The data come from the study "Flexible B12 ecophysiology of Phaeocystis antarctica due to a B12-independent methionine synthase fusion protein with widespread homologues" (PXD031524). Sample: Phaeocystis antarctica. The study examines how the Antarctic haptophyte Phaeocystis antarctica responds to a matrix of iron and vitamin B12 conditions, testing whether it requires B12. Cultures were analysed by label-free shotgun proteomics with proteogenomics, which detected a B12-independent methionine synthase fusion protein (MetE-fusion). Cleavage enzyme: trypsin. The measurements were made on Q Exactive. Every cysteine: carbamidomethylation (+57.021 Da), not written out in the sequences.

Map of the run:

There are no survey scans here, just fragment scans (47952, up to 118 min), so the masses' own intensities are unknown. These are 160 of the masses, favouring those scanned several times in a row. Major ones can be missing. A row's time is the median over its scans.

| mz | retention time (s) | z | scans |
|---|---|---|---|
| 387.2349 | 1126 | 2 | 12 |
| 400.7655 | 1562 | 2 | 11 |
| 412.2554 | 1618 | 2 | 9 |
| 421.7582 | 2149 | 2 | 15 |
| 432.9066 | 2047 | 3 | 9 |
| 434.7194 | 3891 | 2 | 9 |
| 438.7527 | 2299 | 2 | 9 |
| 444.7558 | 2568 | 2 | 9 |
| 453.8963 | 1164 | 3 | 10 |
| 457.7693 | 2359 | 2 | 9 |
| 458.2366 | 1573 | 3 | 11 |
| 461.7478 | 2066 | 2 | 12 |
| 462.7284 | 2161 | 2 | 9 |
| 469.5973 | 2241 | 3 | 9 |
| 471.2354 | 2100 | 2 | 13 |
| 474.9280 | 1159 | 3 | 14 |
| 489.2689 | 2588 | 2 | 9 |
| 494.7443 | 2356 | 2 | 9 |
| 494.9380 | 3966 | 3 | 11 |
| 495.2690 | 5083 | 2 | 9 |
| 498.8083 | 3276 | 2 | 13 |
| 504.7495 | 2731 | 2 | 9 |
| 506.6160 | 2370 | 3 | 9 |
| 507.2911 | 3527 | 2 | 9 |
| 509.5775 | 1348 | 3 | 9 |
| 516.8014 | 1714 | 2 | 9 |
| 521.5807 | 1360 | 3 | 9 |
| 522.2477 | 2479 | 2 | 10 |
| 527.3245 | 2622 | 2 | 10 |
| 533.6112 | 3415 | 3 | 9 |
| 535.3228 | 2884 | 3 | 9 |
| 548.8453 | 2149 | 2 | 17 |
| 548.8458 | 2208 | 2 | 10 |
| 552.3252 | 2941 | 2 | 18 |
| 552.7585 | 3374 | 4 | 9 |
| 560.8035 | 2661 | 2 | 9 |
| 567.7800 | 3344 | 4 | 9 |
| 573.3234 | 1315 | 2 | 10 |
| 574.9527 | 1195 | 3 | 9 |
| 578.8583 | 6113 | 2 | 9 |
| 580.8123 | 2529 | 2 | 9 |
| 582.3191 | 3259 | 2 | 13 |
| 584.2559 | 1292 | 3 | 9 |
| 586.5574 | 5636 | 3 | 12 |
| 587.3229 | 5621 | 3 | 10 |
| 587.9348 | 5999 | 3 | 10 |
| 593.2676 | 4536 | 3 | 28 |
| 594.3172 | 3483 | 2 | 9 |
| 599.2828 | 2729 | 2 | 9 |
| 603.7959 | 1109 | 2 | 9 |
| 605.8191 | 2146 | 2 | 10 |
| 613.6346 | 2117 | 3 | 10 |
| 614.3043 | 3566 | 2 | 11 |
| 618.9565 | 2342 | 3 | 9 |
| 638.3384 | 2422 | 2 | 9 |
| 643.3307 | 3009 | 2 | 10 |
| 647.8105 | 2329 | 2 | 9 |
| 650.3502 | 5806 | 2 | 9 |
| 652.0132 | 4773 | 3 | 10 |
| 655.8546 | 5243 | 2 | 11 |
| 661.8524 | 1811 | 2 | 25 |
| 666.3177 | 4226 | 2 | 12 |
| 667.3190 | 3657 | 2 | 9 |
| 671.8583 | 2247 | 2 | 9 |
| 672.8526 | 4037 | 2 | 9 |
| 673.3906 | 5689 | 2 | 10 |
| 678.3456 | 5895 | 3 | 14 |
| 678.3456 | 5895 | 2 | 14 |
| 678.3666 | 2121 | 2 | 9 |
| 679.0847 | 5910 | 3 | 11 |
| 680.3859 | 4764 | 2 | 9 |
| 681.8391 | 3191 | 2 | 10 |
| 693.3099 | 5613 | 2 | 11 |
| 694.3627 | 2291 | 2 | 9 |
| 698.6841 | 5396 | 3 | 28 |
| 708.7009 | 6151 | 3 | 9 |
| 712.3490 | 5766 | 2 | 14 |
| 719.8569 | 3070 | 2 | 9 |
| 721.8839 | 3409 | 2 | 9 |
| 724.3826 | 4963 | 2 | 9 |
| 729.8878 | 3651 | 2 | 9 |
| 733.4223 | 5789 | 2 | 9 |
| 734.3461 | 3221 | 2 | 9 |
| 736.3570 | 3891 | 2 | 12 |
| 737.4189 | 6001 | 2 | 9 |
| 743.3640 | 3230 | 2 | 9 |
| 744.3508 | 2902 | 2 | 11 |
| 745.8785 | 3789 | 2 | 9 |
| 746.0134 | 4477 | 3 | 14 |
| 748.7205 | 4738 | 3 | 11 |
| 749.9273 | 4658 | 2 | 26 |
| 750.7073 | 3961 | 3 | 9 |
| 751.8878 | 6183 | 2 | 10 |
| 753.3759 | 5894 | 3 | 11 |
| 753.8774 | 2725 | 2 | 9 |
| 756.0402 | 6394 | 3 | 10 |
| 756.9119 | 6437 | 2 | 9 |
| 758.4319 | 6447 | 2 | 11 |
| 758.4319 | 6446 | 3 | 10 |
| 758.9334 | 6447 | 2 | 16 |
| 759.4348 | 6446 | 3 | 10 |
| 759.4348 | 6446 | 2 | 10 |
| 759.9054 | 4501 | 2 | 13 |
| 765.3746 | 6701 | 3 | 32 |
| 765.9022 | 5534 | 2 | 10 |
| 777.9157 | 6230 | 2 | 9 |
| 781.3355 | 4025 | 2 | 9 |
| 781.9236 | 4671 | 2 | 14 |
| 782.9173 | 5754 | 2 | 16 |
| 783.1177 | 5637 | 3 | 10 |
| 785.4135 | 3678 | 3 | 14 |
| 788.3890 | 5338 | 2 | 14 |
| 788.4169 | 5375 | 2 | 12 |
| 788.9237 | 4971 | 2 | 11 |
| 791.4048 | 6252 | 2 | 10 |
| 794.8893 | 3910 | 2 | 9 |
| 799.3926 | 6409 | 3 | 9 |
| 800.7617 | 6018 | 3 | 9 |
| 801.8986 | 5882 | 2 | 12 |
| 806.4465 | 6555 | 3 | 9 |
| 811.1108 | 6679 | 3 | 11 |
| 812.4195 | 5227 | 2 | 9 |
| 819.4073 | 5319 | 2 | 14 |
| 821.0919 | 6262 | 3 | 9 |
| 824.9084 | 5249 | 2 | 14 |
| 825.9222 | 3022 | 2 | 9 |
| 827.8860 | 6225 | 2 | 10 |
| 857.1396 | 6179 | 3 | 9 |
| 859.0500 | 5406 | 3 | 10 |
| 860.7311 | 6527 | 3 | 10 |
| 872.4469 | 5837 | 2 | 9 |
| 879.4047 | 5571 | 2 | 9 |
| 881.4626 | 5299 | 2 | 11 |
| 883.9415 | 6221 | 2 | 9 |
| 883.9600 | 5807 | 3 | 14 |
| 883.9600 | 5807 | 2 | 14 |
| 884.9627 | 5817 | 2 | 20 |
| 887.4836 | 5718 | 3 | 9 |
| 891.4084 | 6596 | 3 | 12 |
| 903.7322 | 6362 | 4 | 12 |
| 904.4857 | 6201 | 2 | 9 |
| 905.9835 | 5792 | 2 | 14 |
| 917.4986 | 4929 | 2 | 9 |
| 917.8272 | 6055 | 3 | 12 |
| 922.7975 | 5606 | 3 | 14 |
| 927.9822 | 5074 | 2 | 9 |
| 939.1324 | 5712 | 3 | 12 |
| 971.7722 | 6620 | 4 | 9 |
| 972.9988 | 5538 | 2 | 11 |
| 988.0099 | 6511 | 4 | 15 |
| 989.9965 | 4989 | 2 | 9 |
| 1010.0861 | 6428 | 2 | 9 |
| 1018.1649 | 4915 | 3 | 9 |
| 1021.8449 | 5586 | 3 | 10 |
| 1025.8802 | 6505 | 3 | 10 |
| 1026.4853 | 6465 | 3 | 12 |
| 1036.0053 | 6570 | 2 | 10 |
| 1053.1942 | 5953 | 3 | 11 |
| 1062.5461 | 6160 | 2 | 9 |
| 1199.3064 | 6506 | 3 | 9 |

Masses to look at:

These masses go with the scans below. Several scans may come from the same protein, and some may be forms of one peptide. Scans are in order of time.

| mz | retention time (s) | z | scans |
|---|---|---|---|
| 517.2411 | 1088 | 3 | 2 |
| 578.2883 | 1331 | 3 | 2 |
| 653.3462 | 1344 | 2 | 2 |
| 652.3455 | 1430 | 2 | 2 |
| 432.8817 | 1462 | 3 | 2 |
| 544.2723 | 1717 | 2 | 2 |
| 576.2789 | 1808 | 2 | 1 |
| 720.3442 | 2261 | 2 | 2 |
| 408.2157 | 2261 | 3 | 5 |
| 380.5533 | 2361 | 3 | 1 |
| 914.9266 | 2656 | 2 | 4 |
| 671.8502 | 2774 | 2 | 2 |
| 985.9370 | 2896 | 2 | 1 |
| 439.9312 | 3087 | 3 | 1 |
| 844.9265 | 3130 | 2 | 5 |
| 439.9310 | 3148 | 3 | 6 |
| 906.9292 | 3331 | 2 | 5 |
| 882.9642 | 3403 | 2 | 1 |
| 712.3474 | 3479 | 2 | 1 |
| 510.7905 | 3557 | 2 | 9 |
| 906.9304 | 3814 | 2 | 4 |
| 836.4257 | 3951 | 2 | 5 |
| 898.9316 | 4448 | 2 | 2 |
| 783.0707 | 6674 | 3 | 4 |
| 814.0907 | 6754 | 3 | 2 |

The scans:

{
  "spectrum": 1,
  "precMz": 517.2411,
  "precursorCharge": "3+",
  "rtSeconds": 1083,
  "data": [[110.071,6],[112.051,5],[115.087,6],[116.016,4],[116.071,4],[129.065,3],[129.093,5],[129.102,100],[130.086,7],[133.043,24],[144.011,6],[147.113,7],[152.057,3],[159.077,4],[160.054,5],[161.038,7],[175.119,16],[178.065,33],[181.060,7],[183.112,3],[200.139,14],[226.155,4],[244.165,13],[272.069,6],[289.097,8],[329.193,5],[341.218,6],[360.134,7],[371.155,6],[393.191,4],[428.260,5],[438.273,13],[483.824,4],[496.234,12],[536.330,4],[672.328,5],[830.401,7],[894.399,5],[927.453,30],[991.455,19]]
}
Matches:
- CQAAKPSADEVM(ox)AR (prob. 0.90)
Ion assignments: {"a1": 133.04, "y1": 175.12, "b2-NH3": 272.07, "b2": 289.10, "y3-CH4SO": 329.19, "b3": 360.13, "int(PSAD)": 371.16, "y3": 393.19, "y4-CH4SO": 428.26, "y9²⁺": 496.23, "y6-CH4SO": 672.33, "y8-CH4SO": 830.40, "y8": 894.40, "y9-CH4SO": 927.45, "y9": 991.46}

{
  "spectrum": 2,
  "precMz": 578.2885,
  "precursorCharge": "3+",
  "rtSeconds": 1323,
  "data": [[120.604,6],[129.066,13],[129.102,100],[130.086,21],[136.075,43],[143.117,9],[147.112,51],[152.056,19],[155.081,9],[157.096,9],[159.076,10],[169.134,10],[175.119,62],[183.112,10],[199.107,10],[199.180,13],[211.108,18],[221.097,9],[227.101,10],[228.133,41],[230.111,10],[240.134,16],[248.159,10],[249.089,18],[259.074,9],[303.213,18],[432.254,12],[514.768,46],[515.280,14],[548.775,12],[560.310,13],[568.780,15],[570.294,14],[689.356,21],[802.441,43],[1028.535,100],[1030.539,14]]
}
Matches:
- VQM(ox)TTQPELEQEKR (prob. 0.99)
Ion assignments: {"y1": 175.12, "int(PE-CO)": 199.11, "b2-NH3": 211.11, "int(M(ox)T-CO)": 221.10, "int(PE)": 227.10, "b2": 228.13, "int(TQ)": 230.11, "int(M(ox)T)": 249.09, "y2": 303.21, "y3": 432.25, "y8²⁺": 514.77, "y4": 560.31, "y9-NH3²⁺": 570.29, "y5": 689.36, "y6": 802.44, "y8": 1028.54}

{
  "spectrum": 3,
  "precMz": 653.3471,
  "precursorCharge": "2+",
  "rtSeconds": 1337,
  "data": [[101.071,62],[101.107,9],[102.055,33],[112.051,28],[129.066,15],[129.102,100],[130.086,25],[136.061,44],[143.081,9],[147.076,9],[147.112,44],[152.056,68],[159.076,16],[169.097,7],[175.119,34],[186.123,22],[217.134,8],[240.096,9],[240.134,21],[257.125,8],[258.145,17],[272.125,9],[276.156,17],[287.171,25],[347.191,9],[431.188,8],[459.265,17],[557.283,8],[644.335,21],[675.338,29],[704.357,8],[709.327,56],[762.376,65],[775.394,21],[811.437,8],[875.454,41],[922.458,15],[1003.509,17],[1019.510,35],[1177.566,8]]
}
Matches:
- KGTPFAAQSAAEK (prob. 0.90)
Ion assignments: {"imm Q": 101.07, "a1": 101.11, "imm E": 102.06, "y1-H2O": 129.10, "y1-NH3": 130.09, "y1": 147.11, "b2-NH3": 169.10, "b2": 186.12, "y2-H2O": 258.15, "int(AAE)": 272.13, "y2": 276.16, "b3": 287.17, "y3": 347.19, "precursor-H2O²⁺": 644.34, "y7": 704.36, "y8": 775.39, "y9": 922.46, "y10": 1019.51}
Likely co-fragmented peptide: SSQQLSSEAAAAR (2+, m/z 653.32): y1 175.12, b4 431.19, y5 459.27, y7 675.34, y8 762.38, y9 875.45, y10 1003.51

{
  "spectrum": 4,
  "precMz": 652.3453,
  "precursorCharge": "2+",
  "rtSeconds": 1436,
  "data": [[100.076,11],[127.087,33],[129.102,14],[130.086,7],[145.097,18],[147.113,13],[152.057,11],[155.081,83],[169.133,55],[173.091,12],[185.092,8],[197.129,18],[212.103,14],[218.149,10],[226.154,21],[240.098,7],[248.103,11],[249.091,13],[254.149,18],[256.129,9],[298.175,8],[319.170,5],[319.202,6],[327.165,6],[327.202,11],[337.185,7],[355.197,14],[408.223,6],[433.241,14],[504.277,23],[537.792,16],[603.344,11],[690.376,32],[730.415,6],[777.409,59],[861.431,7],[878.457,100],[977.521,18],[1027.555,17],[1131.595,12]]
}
Matches:
- ATGPVTSSVANTAK (prob. 0.99)
Ion assignments: {"y1-H2O": 129.10, "y1-NH3": 130.09, "a2": 145.10, "y1": 147.11, "b2-H2O": 155.08, "int(PV-CO)": 169.13, "b2": 173.09, "int(PV)": 197.13, "b3-H2O": 212.10, "y2": 218.15, "int(GPV)": 254.15, "int(TGP)": 256.13, "int(PVT)": 298.18, "b4": 327.17, "int(TGPV)": 355.20, "b5-H2O": 408.22, "y4": 433.24, "y5": 504.28, "y11²⁺": 537.79, "y6": 603.34, "y7": 690.38, "y8": 777.41, "y9-NH3": 861.43, "y9": 878.46, "y10": 977.52, "y12": 1131.60}

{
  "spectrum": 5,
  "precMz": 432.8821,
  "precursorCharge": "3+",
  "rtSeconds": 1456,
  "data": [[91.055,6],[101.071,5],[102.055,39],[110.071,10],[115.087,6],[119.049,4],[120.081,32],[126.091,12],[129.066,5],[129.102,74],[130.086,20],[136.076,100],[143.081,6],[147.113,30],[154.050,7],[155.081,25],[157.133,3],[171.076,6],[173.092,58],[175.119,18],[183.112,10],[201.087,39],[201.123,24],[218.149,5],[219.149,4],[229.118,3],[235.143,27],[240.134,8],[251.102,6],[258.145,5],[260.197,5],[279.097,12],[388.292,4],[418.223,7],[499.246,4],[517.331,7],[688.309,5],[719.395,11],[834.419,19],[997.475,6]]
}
Matches:
- AEVYDSDEKLK (prob. 0.99)
Ion assignments: {"imm E": 102.06, "y1-H2O": 129.10, "y1-NH3": 130.09, "imm Y": 136.08, "y1": 147.11, "a2": 173.09, "b2": 201.09, "int(EV-CO)": 201.12, "int(EV)": 229.12, "int(EK-H2O)": 240.13, "int(YD-CO)": 251.10, "int(EK)": 258.15, "y2": 260.20, "int(YD)": 279.10, "y3": 388.29, "y8²⁺": 499.25, "y4": 517.33, "y6": 719.40, "y7": 834.42, "y8": 997.48}

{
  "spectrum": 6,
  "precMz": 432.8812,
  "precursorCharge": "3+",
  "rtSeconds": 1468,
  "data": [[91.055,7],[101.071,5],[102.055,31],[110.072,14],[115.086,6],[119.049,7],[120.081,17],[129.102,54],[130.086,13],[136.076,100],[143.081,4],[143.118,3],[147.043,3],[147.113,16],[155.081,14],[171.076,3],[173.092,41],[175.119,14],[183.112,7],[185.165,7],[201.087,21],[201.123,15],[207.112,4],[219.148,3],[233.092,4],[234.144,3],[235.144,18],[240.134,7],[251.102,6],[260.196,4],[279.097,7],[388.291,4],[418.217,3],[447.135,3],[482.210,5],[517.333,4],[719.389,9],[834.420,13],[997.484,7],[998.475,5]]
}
The same precursor as scan 5 and at about the same time. Shared peaks include that scan's b2, y1, y2, y3, y4, y6, y7 and y8.
Matches:
- AEVYDSDEKLK (prob. 0.99)
Ion assignments: {"imm E": 102.06, "y1-H2O": 129.10, "y1-NH3": 130.09, "imm Y": 136.08, "y1": 147.11, "a2": 173.09, "b2": 201.09, "int(YD-CO)": 251.10, "y2": 260.20, "int(YD)": 279.10, "y3": 388.29, "int(DSDE)": 447.14, "y4": 517.33, "y6": 719.39, "y7": 834.42, "y8": 997.48}

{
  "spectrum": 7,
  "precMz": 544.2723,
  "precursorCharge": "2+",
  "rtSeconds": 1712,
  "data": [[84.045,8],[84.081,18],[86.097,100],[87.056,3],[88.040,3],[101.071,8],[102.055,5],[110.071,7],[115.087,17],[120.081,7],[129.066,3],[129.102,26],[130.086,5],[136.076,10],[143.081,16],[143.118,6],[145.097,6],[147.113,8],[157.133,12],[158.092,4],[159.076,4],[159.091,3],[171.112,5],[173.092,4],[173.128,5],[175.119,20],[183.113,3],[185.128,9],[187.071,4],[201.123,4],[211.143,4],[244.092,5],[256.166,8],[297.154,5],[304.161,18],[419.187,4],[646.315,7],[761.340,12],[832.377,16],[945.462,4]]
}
Matches:
- AALADNIDER (prob. 0.99)
Ion assignments: {"imm E-H2O": 84.05, "imm L/I": 86.10, "imm N": 87.06, "imm D": 88.04, "imm E": 102.06, "a2": 115.09, "b2": 143.08, "int(AL-CO)": 157.13, "y1-NH3": 158.09, "int(AD-CO)": 159.08, "y1": 175.12, "int(AL)": 185.13, "int(AD)": 187.07, "b3": 256.17, "y2": 304.16, "y3": 419.19, "y5": 646.32, "y6": 761.34, "y7": 832.38, "y8": 945.46}

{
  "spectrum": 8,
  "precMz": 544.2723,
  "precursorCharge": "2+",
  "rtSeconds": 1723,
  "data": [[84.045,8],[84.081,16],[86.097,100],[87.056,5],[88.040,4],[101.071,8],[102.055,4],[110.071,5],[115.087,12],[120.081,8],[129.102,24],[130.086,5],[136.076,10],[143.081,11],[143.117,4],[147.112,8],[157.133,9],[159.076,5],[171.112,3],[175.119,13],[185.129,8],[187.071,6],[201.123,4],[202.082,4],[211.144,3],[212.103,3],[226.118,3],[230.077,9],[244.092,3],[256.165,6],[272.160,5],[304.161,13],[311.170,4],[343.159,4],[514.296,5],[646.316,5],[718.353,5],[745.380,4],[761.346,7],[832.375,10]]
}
The same precursor as scan 7 and at about the same time. Shared peaks include that scan's b2, b3, y1, y2, y5, y6 and y7.
Matches:
- AALADNIDER (prob. 0.99)
Ion assignments: {"imm E-H2O": 84.05, "imm L/I": 86.10, "imm N": 87.06, "imm D": 88.04, "imm E": 102.06, "a2": 115.09, "b2": 143.08, "int(AL-CO)": 157.13, "int(AD-CO)": 159.08, "y1": 175.12, "int(AL)": 185.13, "int(AD)": 187.07, "int(DN-CO)": 202.08, "int(DN)": 230.08, "b3": 256.17, "y2": 304.16, "int(DNI)": 343.16, "y5": 646.32, "y6": 761.35, "y7": 832.38}

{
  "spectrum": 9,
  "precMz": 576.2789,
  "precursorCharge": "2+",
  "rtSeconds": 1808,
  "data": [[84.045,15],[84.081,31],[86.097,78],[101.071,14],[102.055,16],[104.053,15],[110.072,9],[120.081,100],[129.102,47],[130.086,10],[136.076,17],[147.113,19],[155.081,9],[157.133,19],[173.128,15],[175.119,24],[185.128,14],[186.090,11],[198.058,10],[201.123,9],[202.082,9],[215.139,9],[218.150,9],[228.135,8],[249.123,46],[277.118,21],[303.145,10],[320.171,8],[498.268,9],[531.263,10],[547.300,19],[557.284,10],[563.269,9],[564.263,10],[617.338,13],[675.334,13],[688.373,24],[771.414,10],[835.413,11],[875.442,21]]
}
Matches:
- FESLEEAQAK (prob. 0.90)
Ion assignments: {"imm E-H2O": 84.05, "imm K-NH3": 84.08, "imm L/I": 86.10, "imm Q": 101.07, "imm E": 102.06, "imm F": 120.08, "y1-H2O": 129.10, "y1-NH3": 130.09, "y1": 147.11, "y2-NH3": 201.12, "y2": 218.15, "a2": 249.12, "b2": 277.12, "y6": 675.33, "y8": 875.44}

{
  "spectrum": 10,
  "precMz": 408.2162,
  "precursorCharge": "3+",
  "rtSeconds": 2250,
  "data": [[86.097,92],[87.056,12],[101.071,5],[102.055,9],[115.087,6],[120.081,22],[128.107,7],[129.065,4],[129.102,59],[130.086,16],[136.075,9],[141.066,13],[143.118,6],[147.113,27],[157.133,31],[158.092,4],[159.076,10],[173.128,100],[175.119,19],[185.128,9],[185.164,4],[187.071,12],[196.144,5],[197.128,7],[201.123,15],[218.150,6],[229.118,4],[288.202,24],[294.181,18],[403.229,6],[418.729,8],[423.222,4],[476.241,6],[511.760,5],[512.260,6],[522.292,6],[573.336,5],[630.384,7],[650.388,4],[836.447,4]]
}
Matches: unknown

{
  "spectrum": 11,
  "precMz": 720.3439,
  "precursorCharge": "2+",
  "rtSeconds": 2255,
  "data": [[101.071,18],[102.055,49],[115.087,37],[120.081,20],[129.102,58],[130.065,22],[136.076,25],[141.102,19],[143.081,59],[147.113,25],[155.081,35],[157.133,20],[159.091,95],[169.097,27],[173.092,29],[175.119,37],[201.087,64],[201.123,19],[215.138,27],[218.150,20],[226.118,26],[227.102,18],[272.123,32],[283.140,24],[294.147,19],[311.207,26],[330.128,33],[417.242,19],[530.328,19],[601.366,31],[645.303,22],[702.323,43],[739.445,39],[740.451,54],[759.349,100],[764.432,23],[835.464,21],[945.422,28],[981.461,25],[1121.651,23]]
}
Matches:
- AAEADM(ox)AYALAQAK (prob. 0.99)
Ion assignments: {"imm Q": 101.07, "imm E": 102.06, "a2": 115.09, "y1-H2O": 129.10, "imm Y": 136.08, "b2": 143.08, "y1": 147.11, "y2-NH3": 201.12, "y2": 218.15, "b3": 272.12, "y4": 417.24, "y5": 530.33, "y6": 601.37, "y7": 764.43, "y8": 835.46}
Likely co-fragmented peptide: AEEVTGGSPEEEWGGGGGGGGGAR (3+, m/z 720.65): y1 175.12, b2 201.09, b3 330.13, y9 645.30, y10 702.32, y11 759.35, y12 945.42

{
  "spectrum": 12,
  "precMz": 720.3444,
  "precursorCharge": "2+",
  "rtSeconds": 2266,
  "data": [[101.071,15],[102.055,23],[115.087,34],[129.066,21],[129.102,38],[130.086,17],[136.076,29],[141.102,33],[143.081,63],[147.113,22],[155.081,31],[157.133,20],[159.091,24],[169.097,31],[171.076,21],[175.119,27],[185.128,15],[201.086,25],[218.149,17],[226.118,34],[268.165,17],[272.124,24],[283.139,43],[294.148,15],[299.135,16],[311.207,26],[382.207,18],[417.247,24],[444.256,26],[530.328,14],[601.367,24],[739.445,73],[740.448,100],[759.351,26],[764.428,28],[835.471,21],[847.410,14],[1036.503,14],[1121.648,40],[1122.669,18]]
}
Same precursor as scan 11 and at about the same time. Recurring here: scan 11's b3, y1, y2, y4, y5, y6, y7 and y8.
Matches:
- AAEADM(ox)AYALAQAK (prob. 0.99)
Ion assignments: {"imm Q": 101.07, "imm E": 102.06, "a2": 115.09, "y1-H2O": 129.10, "y1-NH3": 130.09, "imm Y": 136.08, "b2": 143.08, "y1": 147.11, "y2": 218.15, "b3": 272.12, "y4": 417.25, "y5": 530.33, "y6": 601.37, "y7": 764.43, "y8": 835.47}

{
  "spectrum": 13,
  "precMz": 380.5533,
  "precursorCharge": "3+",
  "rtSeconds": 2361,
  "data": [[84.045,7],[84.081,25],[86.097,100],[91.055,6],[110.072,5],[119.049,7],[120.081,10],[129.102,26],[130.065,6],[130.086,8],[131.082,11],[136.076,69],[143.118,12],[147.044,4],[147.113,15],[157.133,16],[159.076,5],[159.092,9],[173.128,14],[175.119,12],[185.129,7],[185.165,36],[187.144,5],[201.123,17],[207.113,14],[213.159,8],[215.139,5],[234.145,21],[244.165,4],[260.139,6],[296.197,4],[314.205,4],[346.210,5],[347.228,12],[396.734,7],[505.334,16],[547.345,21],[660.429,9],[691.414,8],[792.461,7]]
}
Matches:
- YAITWTSK(me3)K (prob. 0.85)
Ion assignments: {"imm K-NH3": 84.08, "imm L/I": 86.10, "y1-H2O": 129.10, "y1-NH3": 130.09, "imm Y": 136.08, "y1": 147.11, "int(AI-CO)": 157.13, "imm W": 159.09, "int(AI)": 185.13, "int(IT-CO)": 187.14, "a2": 207.11, "int(IT)": 215.14, "y4-H2O²⁺": 244.17, "y5²⁺": 346.21, "y6²⁺": 396.73, "y4": 505.33, "y5": 691.41, "y6": 792.46}

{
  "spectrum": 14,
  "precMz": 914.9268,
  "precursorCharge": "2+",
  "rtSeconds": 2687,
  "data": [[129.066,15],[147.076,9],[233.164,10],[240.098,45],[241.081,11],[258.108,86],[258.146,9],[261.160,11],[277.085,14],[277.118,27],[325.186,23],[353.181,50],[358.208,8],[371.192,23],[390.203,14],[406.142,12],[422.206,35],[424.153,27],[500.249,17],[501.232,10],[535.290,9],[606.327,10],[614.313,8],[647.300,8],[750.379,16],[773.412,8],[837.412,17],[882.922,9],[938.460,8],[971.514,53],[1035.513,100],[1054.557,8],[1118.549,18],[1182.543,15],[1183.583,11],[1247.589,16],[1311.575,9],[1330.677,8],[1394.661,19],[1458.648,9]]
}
Matches:
- EQIFEM(ox)PTSGSAIM(ox)QK (prob. 0.99)
Ion assignments: {"int(IF-CO)": 233.16, "b2-H2O": 240.10, "b2-NH3": 241.08, "b2": 258.11, "y2-NH3": 258.15, "int(IF)": 261.16, "int(EM(ox))": 277.09, "int(FE)": 277.12, "b3-H2O": 353.18, "y3-CH4SO": 358.21, "b3": 371.19, "int(IFE)": 390.20, "int(FEM(ox)-H2O)": 406.14, "y3": 422.21, "int(FEM(ox))": 424.15, "b4-H2O": 500.25, "b4-NH3": 501.23, "y4": 535.29, "y5": 606.33, "b5": 647.30, "y7": 750.38, "y8-CH4SO": 773.41, "y8": 837.41, "precursor-CH4SO²⁺": 882.92, "y9": 938.46, "y10-CH4SO": 971.51, "y10": 1035.51, "y11-CH4SO": 1118.55, "y11": 1182.54, "y12-CH4SO": 1247.59, "y13-CH4SO": 1394.66, "y13": 1458.65}

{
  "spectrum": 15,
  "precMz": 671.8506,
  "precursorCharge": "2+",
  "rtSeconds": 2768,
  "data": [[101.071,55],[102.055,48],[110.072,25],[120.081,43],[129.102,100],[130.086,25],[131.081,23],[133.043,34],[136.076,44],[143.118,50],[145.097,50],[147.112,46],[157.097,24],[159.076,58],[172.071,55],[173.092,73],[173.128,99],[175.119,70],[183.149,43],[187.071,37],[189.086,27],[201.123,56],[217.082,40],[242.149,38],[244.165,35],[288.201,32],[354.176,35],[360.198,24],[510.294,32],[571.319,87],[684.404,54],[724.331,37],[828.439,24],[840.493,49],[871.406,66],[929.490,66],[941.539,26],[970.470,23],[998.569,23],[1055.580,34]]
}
Matches:
- TGEGGTGVLPGELR (prob. 0.99)
Ion assignments: {"imm E": 102.06, "a2": 131.08, "b2": 159.08, "y1": 175.12, "y2": 288.20, "y5": 571.32, "y6": 684.40, "y8": 840.49, "y9": 941.54, "y10": 998.57, "y11": 1055.58}

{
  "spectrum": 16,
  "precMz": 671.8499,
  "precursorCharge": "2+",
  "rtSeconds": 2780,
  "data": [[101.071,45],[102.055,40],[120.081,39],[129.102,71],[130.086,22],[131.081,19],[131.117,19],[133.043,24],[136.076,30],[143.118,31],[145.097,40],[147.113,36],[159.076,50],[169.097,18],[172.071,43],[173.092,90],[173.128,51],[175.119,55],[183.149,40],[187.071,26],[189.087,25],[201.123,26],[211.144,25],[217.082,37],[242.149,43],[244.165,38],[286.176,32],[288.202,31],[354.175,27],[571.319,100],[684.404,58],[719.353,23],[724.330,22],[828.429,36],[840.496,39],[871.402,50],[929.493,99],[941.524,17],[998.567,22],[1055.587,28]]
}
The same precursor as scan 15 and at about the same time. Shared peaks include scan 15's b2, y1, y2, y5, y6, y8, y10 and y11.
Matches:
- TGEGGTGVLPGELR (prob. 0.99)
Ion assignments: {"imm E": 102.06, "a2": 131.08, "b2": 159.08, "y1": 175.12, "y2": 288.20, "y5": 571.32, "y6": 684.40, "y8": 840.50, "y10": 998.57, "y11": 1055.59}

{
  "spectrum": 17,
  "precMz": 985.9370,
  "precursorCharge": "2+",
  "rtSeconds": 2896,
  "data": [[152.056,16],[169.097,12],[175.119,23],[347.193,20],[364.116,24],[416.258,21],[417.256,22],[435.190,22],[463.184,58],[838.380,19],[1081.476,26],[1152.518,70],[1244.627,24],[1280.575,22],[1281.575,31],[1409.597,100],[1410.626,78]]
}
Matches:
- VSM(ox)EVEQAENEYELER (prob. 0.90)
Ion assignments: {"b2-H2O": 169.10, "y1": 175.12, "int(SM(ox)E)": 364.12, "a4": 435.19, "b4": 463.18, "y6": 838.38, "y8": 1081.48, "y9": 1152.52, "y10": 1280.58, "y10 13C": 1281.58, "y11": 1409.60}

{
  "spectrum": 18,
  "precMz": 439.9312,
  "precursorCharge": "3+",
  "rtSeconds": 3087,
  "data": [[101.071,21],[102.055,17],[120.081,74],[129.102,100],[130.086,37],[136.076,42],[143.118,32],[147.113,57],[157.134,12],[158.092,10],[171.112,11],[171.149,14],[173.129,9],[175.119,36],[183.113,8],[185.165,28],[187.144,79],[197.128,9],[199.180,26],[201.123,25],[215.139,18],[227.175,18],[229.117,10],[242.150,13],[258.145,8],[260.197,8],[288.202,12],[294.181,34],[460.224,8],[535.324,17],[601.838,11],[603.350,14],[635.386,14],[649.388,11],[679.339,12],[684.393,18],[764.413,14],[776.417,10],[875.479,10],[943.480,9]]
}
Matches:
- IVK(me3)DEGVGAIFK (prob. 0.35)
Ion assignments: {"imm E": 102.06, "imm F": 120.08, "y1-H2O": 129.10, "y1-NH3": 130.09, "y1": 147.11, "a2": 185.17, "int(GAI)": 242.15, "y2": 294.18, "y5": 535.32, "b6": 684.39}

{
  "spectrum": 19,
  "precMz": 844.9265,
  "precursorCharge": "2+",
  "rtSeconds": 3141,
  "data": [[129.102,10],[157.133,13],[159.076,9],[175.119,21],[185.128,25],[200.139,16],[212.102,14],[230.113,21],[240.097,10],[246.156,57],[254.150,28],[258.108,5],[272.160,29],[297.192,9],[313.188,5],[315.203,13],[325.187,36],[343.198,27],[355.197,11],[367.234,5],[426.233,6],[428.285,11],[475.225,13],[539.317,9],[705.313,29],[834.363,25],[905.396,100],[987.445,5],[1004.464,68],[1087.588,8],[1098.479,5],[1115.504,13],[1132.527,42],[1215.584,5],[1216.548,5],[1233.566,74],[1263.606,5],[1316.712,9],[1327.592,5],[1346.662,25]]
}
Matches:
- LASALTQVAETENDAR (prob. 0.99)
Ion assignments: {"a2": 157.13, "int(AS)": 159.08, "y1": 175.12, "b2": 185.13, "int(TQ-H2O)": 212.10, "int(TQ)": 230.11, "y2": 246.16, "b3-H2O": 254.15, "b3": 272.16, "a4": 315.20, "b4-H2O": 325.19, "b4": 343.20, "y4": 475.23, "b6-H2O": 539.32, "y6": 705.31, "y7": 834.36, "y8": 905.40, "y9-NH3": 987.45, "y9": 1004.46, "y10-NH3": 1115.50, "y10": 1132.53, "y11-NH3": 1216.55, "y11": 1233.57, "y12": 1346.66}

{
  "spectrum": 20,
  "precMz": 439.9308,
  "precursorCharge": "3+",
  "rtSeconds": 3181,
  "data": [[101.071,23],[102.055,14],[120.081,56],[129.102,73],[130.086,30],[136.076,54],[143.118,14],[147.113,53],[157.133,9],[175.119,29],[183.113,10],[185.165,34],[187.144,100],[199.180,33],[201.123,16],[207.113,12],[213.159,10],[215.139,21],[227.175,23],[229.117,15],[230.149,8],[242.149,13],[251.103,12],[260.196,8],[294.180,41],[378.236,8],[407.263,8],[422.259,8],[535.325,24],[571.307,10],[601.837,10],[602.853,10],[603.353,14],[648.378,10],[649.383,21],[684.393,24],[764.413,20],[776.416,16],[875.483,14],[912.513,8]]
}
Matches:
- IVK(me3)DEGVGAIFK (prob. 0.85)
Ion assignments: {"imm E": 102.06, "imm F": 120.08, "y1-H2O": 129.10, "y1-NH3": 130.09, "y1": 147.11, "a2": 185.17, "b2": 213.16, "int(GAI)": 242.15, "y2": 294.18, "y3": 407.26, "y5": 535.33, "y11²⁺": 602.85, "y11²⁺ 13C": 603.35, "b6": 684.39}

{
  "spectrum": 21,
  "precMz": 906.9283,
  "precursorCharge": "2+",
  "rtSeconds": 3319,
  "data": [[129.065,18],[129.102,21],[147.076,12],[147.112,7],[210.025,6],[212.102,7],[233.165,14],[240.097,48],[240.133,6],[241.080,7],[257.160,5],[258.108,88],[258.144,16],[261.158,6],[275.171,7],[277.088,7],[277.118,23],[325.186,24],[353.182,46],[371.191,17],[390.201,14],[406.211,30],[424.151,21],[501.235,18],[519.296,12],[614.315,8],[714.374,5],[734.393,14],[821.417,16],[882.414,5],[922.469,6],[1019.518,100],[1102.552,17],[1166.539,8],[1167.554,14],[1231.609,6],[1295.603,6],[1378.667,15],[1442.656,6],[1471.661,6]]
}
Against scan 14, the neutral mass is about 16.00 Da lighter. Recurring here: that scan's b2 and b3. Shifted by that mass: that scan's y3 to 406.21, y4 to 519.30, y7 to 734.39, y8 to 821.42, y9 to 922.47.
Matches:
- EQIFEM(ox)PTSGSAIMQK (prob. 0.99)
Ion assignments: {"y1-H2O": 129.10, "y1": 147.11, "int(IF-CO)": 233.17, "b2-H2O": 240.10, "b2-NH3": 241.08, "y2-H2O": 257.16, "b2": 258.11, "y2-NH3": 258.14, "int(IF)": 261.16, "y2": 275.17, "int(FE)": 277.12, "b3-H2O": 353.18, "b3": 371.19, "int(IFE)": 390.20, "y3": 406.21, "int(FEM(ox))": 424.15, "b4-NH3": 501.24, "y4": 519.30, "y7": 734.39, "y8": 821.42, "y9": 922.47, "y10": 1019.52, "y11-CH4SO": 1102.55, "y11": 1166.54, "y12": 1295.60, "y13-CH4SO": 1378.67, "y13": 1442.66}

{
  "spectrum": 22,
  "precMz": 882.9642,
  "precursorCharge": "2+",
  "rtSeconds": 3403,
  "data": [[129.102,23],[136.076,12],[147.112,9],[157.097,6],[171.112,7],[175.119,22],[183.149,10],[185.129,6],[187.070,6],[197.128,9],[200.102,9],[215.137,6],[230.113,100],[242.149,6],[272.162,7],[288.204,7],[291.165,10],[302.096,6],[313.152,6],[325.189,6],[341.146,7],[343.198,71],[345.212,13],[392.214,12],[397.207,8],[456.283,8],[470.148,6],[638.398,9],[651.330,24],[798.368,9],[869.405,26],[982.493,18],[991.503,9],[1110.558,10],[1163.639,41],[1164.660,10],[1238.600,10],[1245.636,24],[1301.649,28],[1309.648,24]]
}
Matches:
- TQLLAQQLAM(ox)STATGSK (prob. 0.99)
Ion assignments: {"y1-H2O": 129.10, "y1": 147.11, "int(LA)": 185.13, "int(AQ)": 200.10, "b2": 230.11, "int(QL)": 242.15, "y3": 291.17, "b3-H2O": 325.19, "b3": 343.20, "y4": 392.21, "b4": 456.28, "y7": 651.33, "y8": 798.37, "y9": 869.41, "y10": 982.49, "y11": 1110.56, "y12": 1238.60, "y13": 1309.65}

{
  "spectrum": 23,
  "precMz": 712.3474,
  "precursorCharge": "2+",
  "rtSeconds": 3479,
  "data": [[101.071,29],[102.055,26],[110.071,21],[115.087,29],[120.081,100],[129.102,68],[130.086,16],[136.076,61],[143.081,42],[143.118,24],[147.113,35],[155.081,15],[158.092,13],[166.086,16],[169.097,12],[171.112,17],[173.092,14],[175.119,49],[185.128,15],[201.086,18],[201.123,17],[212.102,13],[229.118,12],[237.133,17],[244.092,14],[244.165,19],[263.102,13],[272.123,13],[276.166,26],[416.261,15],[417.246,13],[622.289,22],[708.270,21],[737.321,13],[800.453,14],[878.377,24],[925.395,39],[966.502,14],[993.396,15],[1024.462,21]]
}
Compared with scan 11, this peptide measures about 15.99 Da lighter. Recurring here: scan 11's b2, b3, y1 and y4.
Matches:
- AAEADMAYALAQAK (prob. 0.90)
Ion assignments: {"imm Q": 101.07, "imm E": 102.06, "a2": 115.09, "y1-H2O": 129.10, "y1-NH3": 130.09, "imm Y": 136.08, "b2": 143.08, "y1": 147.11, "y2-NH3": 201.12, "b3": 272.12, "y4": 417.25, "y9": 966.50}

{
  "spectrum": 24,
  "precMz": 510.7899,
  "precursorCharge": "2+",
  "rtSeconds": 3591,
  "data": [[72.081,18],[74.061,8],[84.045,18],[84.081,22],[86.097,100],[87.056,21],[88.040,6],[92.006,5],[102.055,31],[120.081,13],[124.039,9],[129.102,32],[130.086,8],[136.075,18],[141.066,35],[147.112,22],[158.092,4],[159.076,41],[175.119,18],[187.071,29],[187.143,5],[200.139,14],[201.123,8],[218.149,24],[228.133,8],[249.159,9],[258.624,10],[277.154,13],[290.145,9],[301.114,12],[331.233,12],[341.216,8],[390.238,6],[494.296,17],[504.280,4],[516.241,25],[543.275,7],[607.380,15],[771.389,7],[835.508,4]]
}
Matches:
- GENLLYLAK (prob. 0.99)
Ion assignments: {"imm E-H2O": 84.05, "imm K-NH3": 84.08, "imm L/I": 86.10, "imm N": 87.06, "imm E": 102.06, "y1-H2O": 129.10, "y1-NH3": 130.09, "imm Y": 136.08, "y1": 147.11, "a2": 159.08, "b2": 187.07, "y2-H2O": 200.14, "y2-NH3": 201.12, "y2": 218.15, "int(NL)": 228.13, "int(LY-CO)": 249.16, "int(LY)": 277.15, "b3": 301.11, "y3": 331.23, "int(NLL)": 341.22, "int(LLY)": 390.24, "y4": 494.30, "int(NLLY)": 504.28, "y5": 607.38}

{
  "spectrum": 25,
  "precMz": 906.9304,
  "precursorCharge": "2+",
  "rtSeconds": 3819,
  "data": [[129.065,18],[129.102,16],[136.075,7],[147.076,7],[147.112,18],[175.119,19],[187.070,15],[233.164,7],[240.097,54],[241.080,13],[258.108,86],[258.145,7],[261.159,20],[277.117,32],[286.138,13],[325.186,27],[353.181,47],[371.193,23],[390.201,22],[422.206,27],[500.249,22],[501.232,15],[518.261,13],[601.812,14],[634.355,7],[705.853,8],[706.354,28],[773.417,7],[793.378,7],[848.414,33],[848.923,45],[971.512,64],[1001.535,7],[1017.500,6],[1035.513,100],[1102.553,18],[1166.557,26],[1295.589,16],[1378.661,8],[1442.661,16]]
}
The same precursor as scan 21, but 8 min later. A modification may sit on another residue here, which would move the fragments between the two sites. Shared peaks include scan 21's b2, b3, y1, y11, y12 and y13.
Matches:
- EQIFEMPTSGSAIM(ox)QK (prob. 0.90)
Ion assignments: {"y1-H2O": 129.10, "y1": 147.11, "int(IF-CO)": 233.16, "b2-H2O": 240.10, "b2-NH3": 241.08, "b2": 258.11, "y2-NH3": 258.15, "int(IF)": 261.16, "int(FE)": 277.12, "int(PTS)": 286.14, "b3-H2O": 353.18, "b3": 371.19, "int(IFE)": 390.20, "y3": 422.21, "b4-H2O": 500.25, "b4-NH3": 501.23, "b4": 518.26, "y8-CH4SO": 773.42, "y10-CH4SO": 971.51, "y10-H2O": 1017.50, "y10": 1035.51, "y11-CH4SO": 1102.55, "y11": 1166.56, "y12": 1295.59, "y13-CH4SO": 1378.66, "y13": 1442.66}

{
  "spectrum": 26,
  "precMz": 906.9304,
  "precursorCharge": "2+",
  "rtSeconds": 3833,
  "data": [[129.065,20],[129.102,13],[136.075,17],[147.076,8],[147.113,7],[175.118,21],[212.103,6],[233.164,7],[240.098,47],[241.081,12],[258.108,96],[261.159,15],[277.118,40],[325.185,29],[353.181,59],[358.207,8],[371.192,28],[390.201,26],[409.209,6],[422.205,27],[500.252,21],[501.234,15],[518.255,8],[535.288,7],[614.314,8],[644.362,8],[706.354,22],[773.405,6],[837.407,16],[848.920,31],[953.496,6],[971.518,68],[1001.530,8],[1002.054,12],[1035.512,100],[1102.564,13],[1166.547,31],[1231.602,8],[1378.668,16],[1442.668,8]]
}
Same precursor as scan 25 and at about the same time. Recurring here: that scan's b2, b3, b4, y1, y3, y10, y11 and y13.
Matches:
- EQIFEMPTSGSAIM(ox)QK (prob. 0.99)
Ion assignments: {"y1-H2O": 129.10, "y1": 147.11, "int(IF-CO)": 233.16, "b2-H2O": 240.10, "b2-NH3": 241.08, "b2": 258.11, "int(IF)": 261.16, "int(FE)": 277.12, "b3-H2O": 353.18, "y3-CH4SO": 358.21, "b3": 371.19, "int(IFE)": 390.20, "y3": 422.21, "b4-H2O": 500.25, "b4-NH3": 501.23, "b4": 518.26, "y4": 535.29, "y8": 837.41, "y10-CH4SO": 971.52, "y10": 1035.51, "y11": 1166.55, "y12-CH4SO": 1231.60, "y13-CH4SO": 1378.67, "y13": 1442.67}

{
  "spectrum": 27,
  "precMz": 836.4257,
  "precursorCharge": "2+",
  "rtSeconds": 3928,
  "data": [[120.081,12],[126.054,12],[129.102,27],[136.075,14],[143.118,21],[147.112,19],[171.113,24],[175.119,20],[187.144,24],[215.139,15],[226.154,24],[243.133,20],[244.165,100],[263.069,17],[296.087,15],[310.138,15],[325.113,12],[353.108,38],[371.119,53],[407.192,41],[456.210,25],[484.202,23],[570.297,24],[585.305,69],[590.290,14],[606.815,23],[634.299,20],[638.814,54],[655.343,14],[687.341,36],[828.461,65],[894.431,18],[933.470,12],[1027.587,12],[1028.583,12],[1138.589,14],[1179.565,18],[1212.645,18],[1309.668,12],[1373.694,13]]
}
Matches:
- AVQPPPAEADFLM(ox)AAK (prob. 0.90)
Ion assignments: {"imm F": 120.08, "y1-H2O": 129.10, "a2": 143.12, "y1": 147.11, "b2": 171.11, "int(PAEAD)": 484.20, "y11²⁺": 590.29, "y12-CH4SO²⁺": 606.82, "y12²⁺": 638.81, "y13-CH4SO²⁺": 655.34, "y13²⁺": 687.34, "y11": 1179.57, "y13-CH4SO": 1309.67}

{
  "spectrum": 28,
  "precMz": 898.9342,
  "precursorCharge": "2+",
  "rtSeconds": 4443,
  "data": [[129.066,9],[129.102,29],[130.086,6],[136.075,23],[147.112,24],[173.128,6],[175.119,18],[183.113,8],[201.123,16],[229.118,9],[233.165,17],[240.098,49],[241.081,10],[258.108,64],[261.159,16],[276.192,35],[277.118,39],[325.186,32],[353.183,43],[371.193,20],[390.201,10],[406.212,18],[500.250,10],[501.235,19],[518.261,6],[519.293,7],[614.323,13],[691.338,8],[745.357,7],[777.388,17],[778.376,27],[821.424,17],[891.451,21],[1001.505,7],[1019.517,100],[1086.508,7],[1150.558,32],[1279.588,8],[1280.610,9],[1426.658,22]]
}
Against scan 21, this peptide measures about 15.99 Da lighter. The peaks in common include scan 21's b2, b3, y1, y3, y4, y8 and y10. Shifted by that mass: that scan's y11 to 1150.56, y12 to 1279.59, y13 to 1426.66.
Matches:
- EQIFEMPTSGSAIMQK (prob. 0.99)
Ion assignments: {"y1-H2O": 129.10, "y1-NH3": 130.09, "y1": 147.11, "int(IF-CO)": 233.17, "b2-H2O": 240.10, "b2-NH3": 241.08, "b2": 258.11, "int(IF)": 261.16, "int(FE)": 277.12, "b3-H2O": 353.18, "b3": 371.19, "int(IFE)": 390.20, "y3": 406.21, "b4-H2O": 500.25, "b4-NH3": 501.24, "b4": 518.26, "y4": 519.29, "y8": 821.42, "y10-H2O": 1001.51, "y10": 1019.52, "y11": 1150.56, "y12": 1279.59, "y13": 1426.66}

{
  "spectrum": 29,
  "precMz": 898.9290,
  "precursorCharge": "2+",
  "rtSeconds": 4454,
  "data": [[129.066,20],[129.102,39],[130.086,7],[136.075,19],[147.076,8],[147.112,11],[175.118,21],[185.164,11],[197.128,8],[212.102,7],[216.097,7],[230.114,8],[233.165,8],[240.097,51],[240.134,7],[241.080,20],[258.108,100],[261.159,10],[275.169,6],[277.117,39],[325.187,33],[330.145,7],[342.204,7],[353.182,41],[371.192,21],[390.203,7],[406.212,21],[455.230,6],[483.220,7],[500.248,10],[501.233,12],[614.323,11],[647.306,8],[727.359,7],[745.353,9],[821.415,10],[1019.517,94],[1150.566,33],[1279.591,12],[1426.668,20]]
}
The same precursor as scan 28 and at about the same time. Recurring here: scan 28's b3, y1, y3, y8, y10, y11, y12 and y13.
Matches:
- EQIFEMPTSGSAIMQK (prob. 0.99)
Ion assignments: {"y1-H2O": 129.10, "y1-NH3": 130.09, "y1": 147.11, "int(GSA)": 216.10, "a2": 230.11, "int(IF-CO)": 233.17, "b2-H2O": 240.10, "b2-NH3": 241.08, "b2": 258.11, "int(IF)": 261.16, "y2": 275.17, "int(FE)": 277.12, "b3-H2O": 353.18, "b3": 371.19, "int(IFE)": 390.20, "y3": 406.21, "b4-H2O": 500.25, "b4-NH3": 501.23, "b5": 647.31, "y8": 821.42, "y10": 1019.52, "y11": 1150.57, "y12": 1279.59, "y13": 1426.67}

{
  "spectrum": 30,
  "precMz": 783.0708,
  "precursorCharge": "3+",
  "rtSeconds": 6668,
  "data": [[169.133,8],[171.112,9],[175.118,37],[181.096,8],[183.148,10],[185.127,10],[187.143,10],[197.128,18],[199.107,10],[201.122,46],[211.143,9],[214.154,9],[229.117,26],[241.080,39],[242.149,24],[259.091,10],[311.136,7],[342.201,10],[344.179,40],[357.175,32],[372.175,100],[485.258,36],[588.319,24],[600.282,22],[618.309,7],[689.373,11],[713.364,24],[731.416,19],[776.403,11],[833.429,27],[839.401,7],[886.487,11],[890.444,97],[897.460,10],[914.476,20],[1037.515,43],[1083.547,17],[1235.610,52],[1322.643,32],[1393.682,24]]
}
Matches:
- (ac)-TDILDLQIASPTFGGSTGGWLR (prob. 0.99)
Ion assignments: {"int(PT-CO)": 171.11, "y1": 175.12, "int(PT-H2O)": 181.10, "int(IA)": 185.13, "int(PT)": 199.11, "int(DI-CO)": 201.12, "int(LQ-CO)": 214.15, "int(DI)": 229.12, "b2-H2O": 241.08, "int(LQ)": 242.15, "b2": 259.09, "int(DIL)": 342.20, "a3": 344.18, "int(DLQ)": 357.18, "b3": 372.18, "b4": 485.26, "y5": 588.32, "b5": 600.28, "y12²⁺": 618.31, "y6": 689.37, "b6": 713.36, "y7": 776.40, "y8": 833.43, "y9": 890.44, "y10": 1037.52, "y12": 1235.61, "y13": 1322.64, "y14": 1393.68}

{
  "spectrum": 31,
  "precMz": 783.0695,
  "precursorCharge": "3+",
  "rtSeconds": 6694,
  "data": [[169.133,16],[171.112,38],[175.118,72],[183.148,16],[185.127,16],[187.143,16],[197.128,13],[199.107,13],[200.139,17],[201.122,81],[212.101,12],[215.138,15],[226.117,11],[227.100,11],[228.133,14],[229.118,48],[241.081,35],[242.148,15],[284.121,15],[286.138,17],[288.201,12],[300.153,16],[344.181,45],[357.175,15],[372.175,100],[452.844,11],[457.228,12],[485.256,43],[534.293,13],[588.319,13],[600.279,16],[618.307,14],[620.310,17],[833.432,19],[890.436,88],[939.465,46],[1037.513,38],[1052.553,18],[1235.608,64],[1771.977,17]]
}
Same precursor as scan 30 and at about the same time. The peaks in common include that scan's b5, y1, y5, y8, y9, y10, y12 and y12²⁺.
Matches:
- (ac)-TDILDLQIASPTFGGSTGGWLR (prob. 0.90)
Ion assignments: {"int(PT-CO)": 171.11, "y1": 175.12, "int(IA)": 185.13, "int(PT)": 199.11, "int(DI-CO)": 201.12, "int(DI)": 229.12, "b2-H2O": 241.08, "int(LQ)": 242.15, "int(SPT)": 286.14, "y2": 288.20, "a3": 344.18, "int(DLQ)": 357.18, "b3": 372.18, "int(DILD)": 457.23, "b4": 485.26, "y5": 588.32, "b5": 600.28, "y12²⁺": 618.31, "y8": 833.43, "y9": 890.44, "y10": 1037.51, "y12": 1235.61}

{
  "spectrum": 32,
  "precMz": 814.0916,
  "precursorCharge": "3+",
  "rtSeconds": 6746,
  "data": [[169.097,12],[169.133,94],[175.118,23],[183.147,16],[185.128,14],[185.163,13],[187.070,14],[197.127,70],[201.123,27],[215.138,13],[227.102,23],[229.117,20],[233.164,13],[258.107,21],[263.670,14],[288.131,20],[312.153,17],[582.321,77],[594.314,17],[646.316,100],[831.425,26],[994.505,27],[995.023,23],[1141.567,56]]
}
Matches:
- AGEPVFSAIVNTLFYGKPPSM(ox)AK (prob. 0.90)
Ion assignments: {"y2-NH3": 201.12, "b3": 258.11, "y6-CH4SO": 582.32, "y6": 646.32, "y8": 831.43, "y9": 994.51, "b19²⁺": 995.02, "y10": 1141.57}

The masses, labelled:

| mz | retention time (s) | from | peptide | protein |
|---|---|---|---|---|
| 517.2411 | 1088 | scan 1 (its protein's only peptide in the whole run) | CQAAKPSADEVM(ox)AR | RanBP2-type domain-containing protein (A0A7S0HAA7) (rests on one peptide) |
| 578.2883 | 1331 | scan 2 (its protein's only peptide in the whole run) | VQM(ox)TTQPELEQEKR | Uncharacterized protein (A0A7S0HZE5) (rests on one peptide) |
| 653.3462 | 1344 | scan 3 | KGTPFAAQSAAEK | rps11 |
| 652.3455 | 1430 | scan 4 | ATGPVTSSVANTAK | Sugar phosphate transporter domain-containing protein (A0A7S0HHM2) |
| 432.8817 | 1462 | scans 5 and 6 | AEVYDSDEKLK | NAD-dependent epimerase/dehydratase domain-containing protein (A0A7S0NBW1) |
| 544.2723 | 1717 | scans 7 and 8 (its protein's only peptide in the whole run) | AALADNIDER | Uncharacterized protein (A0A7S0EWY1) (rests on one peptide) |
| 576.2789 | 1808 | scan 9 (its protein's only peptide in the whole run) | FESLEEAQAK | NADH dehydrogenase [ubiquinone] 1 beta subcomplex subunit 10 (A0A7S0HZ22) (rests on one peptide) |
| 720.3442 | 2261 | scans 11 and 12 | AAEADM(ox)AYALAQAK | Uncharacterized protein (A0A7S0DYN5) |
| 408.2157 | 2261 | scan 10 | no label | - |
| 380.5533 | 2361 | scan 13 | YAITWTSK(me3)K | psaD |
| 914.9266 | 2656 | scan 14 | EQIFEM(ox)PTSGSAIM(ox)QK | psaD |
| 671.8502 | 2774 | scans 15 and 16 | TGEGGTGVLPGELR | Uncharacterized protein (A0A7S0I4Z8) |
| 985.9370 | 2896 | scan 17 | VSM(ox)EVEQAENEYELER | Clp R domain-containing protein (A0A6T7S552) |
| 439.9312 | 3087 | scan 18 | IVK(me3)DEGVGAIFK (only a guess) | ADP/ATP translocase (A0A7S0HHP4), if the peptide is right |
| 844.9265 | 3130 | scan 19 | LASALTQVAETENDAR | Uncharacterized protein (A0A7S0DYN5) |
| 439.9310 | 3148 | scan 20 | IVK(me3)DEGVGAIFK | ADP/ATP translocase (A0A7S0HHP4) |
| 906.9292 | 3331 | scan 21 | EQIFEM(ox)PTSGSAIMQK | psaD |
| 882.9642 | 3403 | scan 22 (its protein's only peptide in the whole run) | TQLLAQQLAM(ox)STATGSK | Uncharacterized protein (A0A7S0EQL7) (rests on one peptide) |
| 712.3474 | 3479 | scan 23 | AAEADMAYALAQAK | Uncharacterized protein (A0A7S0DYN5) |
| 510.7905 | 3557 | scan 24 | GENLLYLAK | psaD |
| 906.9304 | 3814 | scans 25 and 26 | EQIFEMPTSGSAIM(ox)QK | psaD |
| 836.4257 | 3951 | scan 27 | AVQPPPAEADFLM(ox)AAK | Uncharacterized protein (A0A7S0DYN5) |
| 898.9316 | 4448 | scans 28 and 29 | EQIFEMPTSGSAIMQK | psaD |
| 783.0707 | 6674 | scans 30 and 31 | (ac)-TDILDLQIASPTFGGSTGGWLR | psaD |
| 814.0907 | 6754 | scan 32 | AGEPVFSAIVNTLFYGKPPSM(ox)AK | Sugar phosphate transporter domain-containing protein (A0A7S0HHM2) |

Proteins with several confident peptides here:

- Scans 4 and 32: 2 peptides of Sugar phosphate transporter domain-containing protein (PANT1444_LOCUS5391, A0A7S0HHM2). These scans cover residues 138-160 and 290-303 of its 331 residues.
- Scans 11, 12, 19, 23 and 27: 3 peptides of Uncharacterized protein (PANT1444_LOCUS1654, A0A7S0DYN5). These scans cover residues 23-38, 190-205 and 254-267 of its 344 residues.
- Scans 13, 14, 21, 24, 25, 26, 28, 29, 30 and 31: 4 peptides of Photosystem I reaction center subunit II (psaD, G9FI62). These scans cover residues 2-23 and 31-64 of its 141 residues.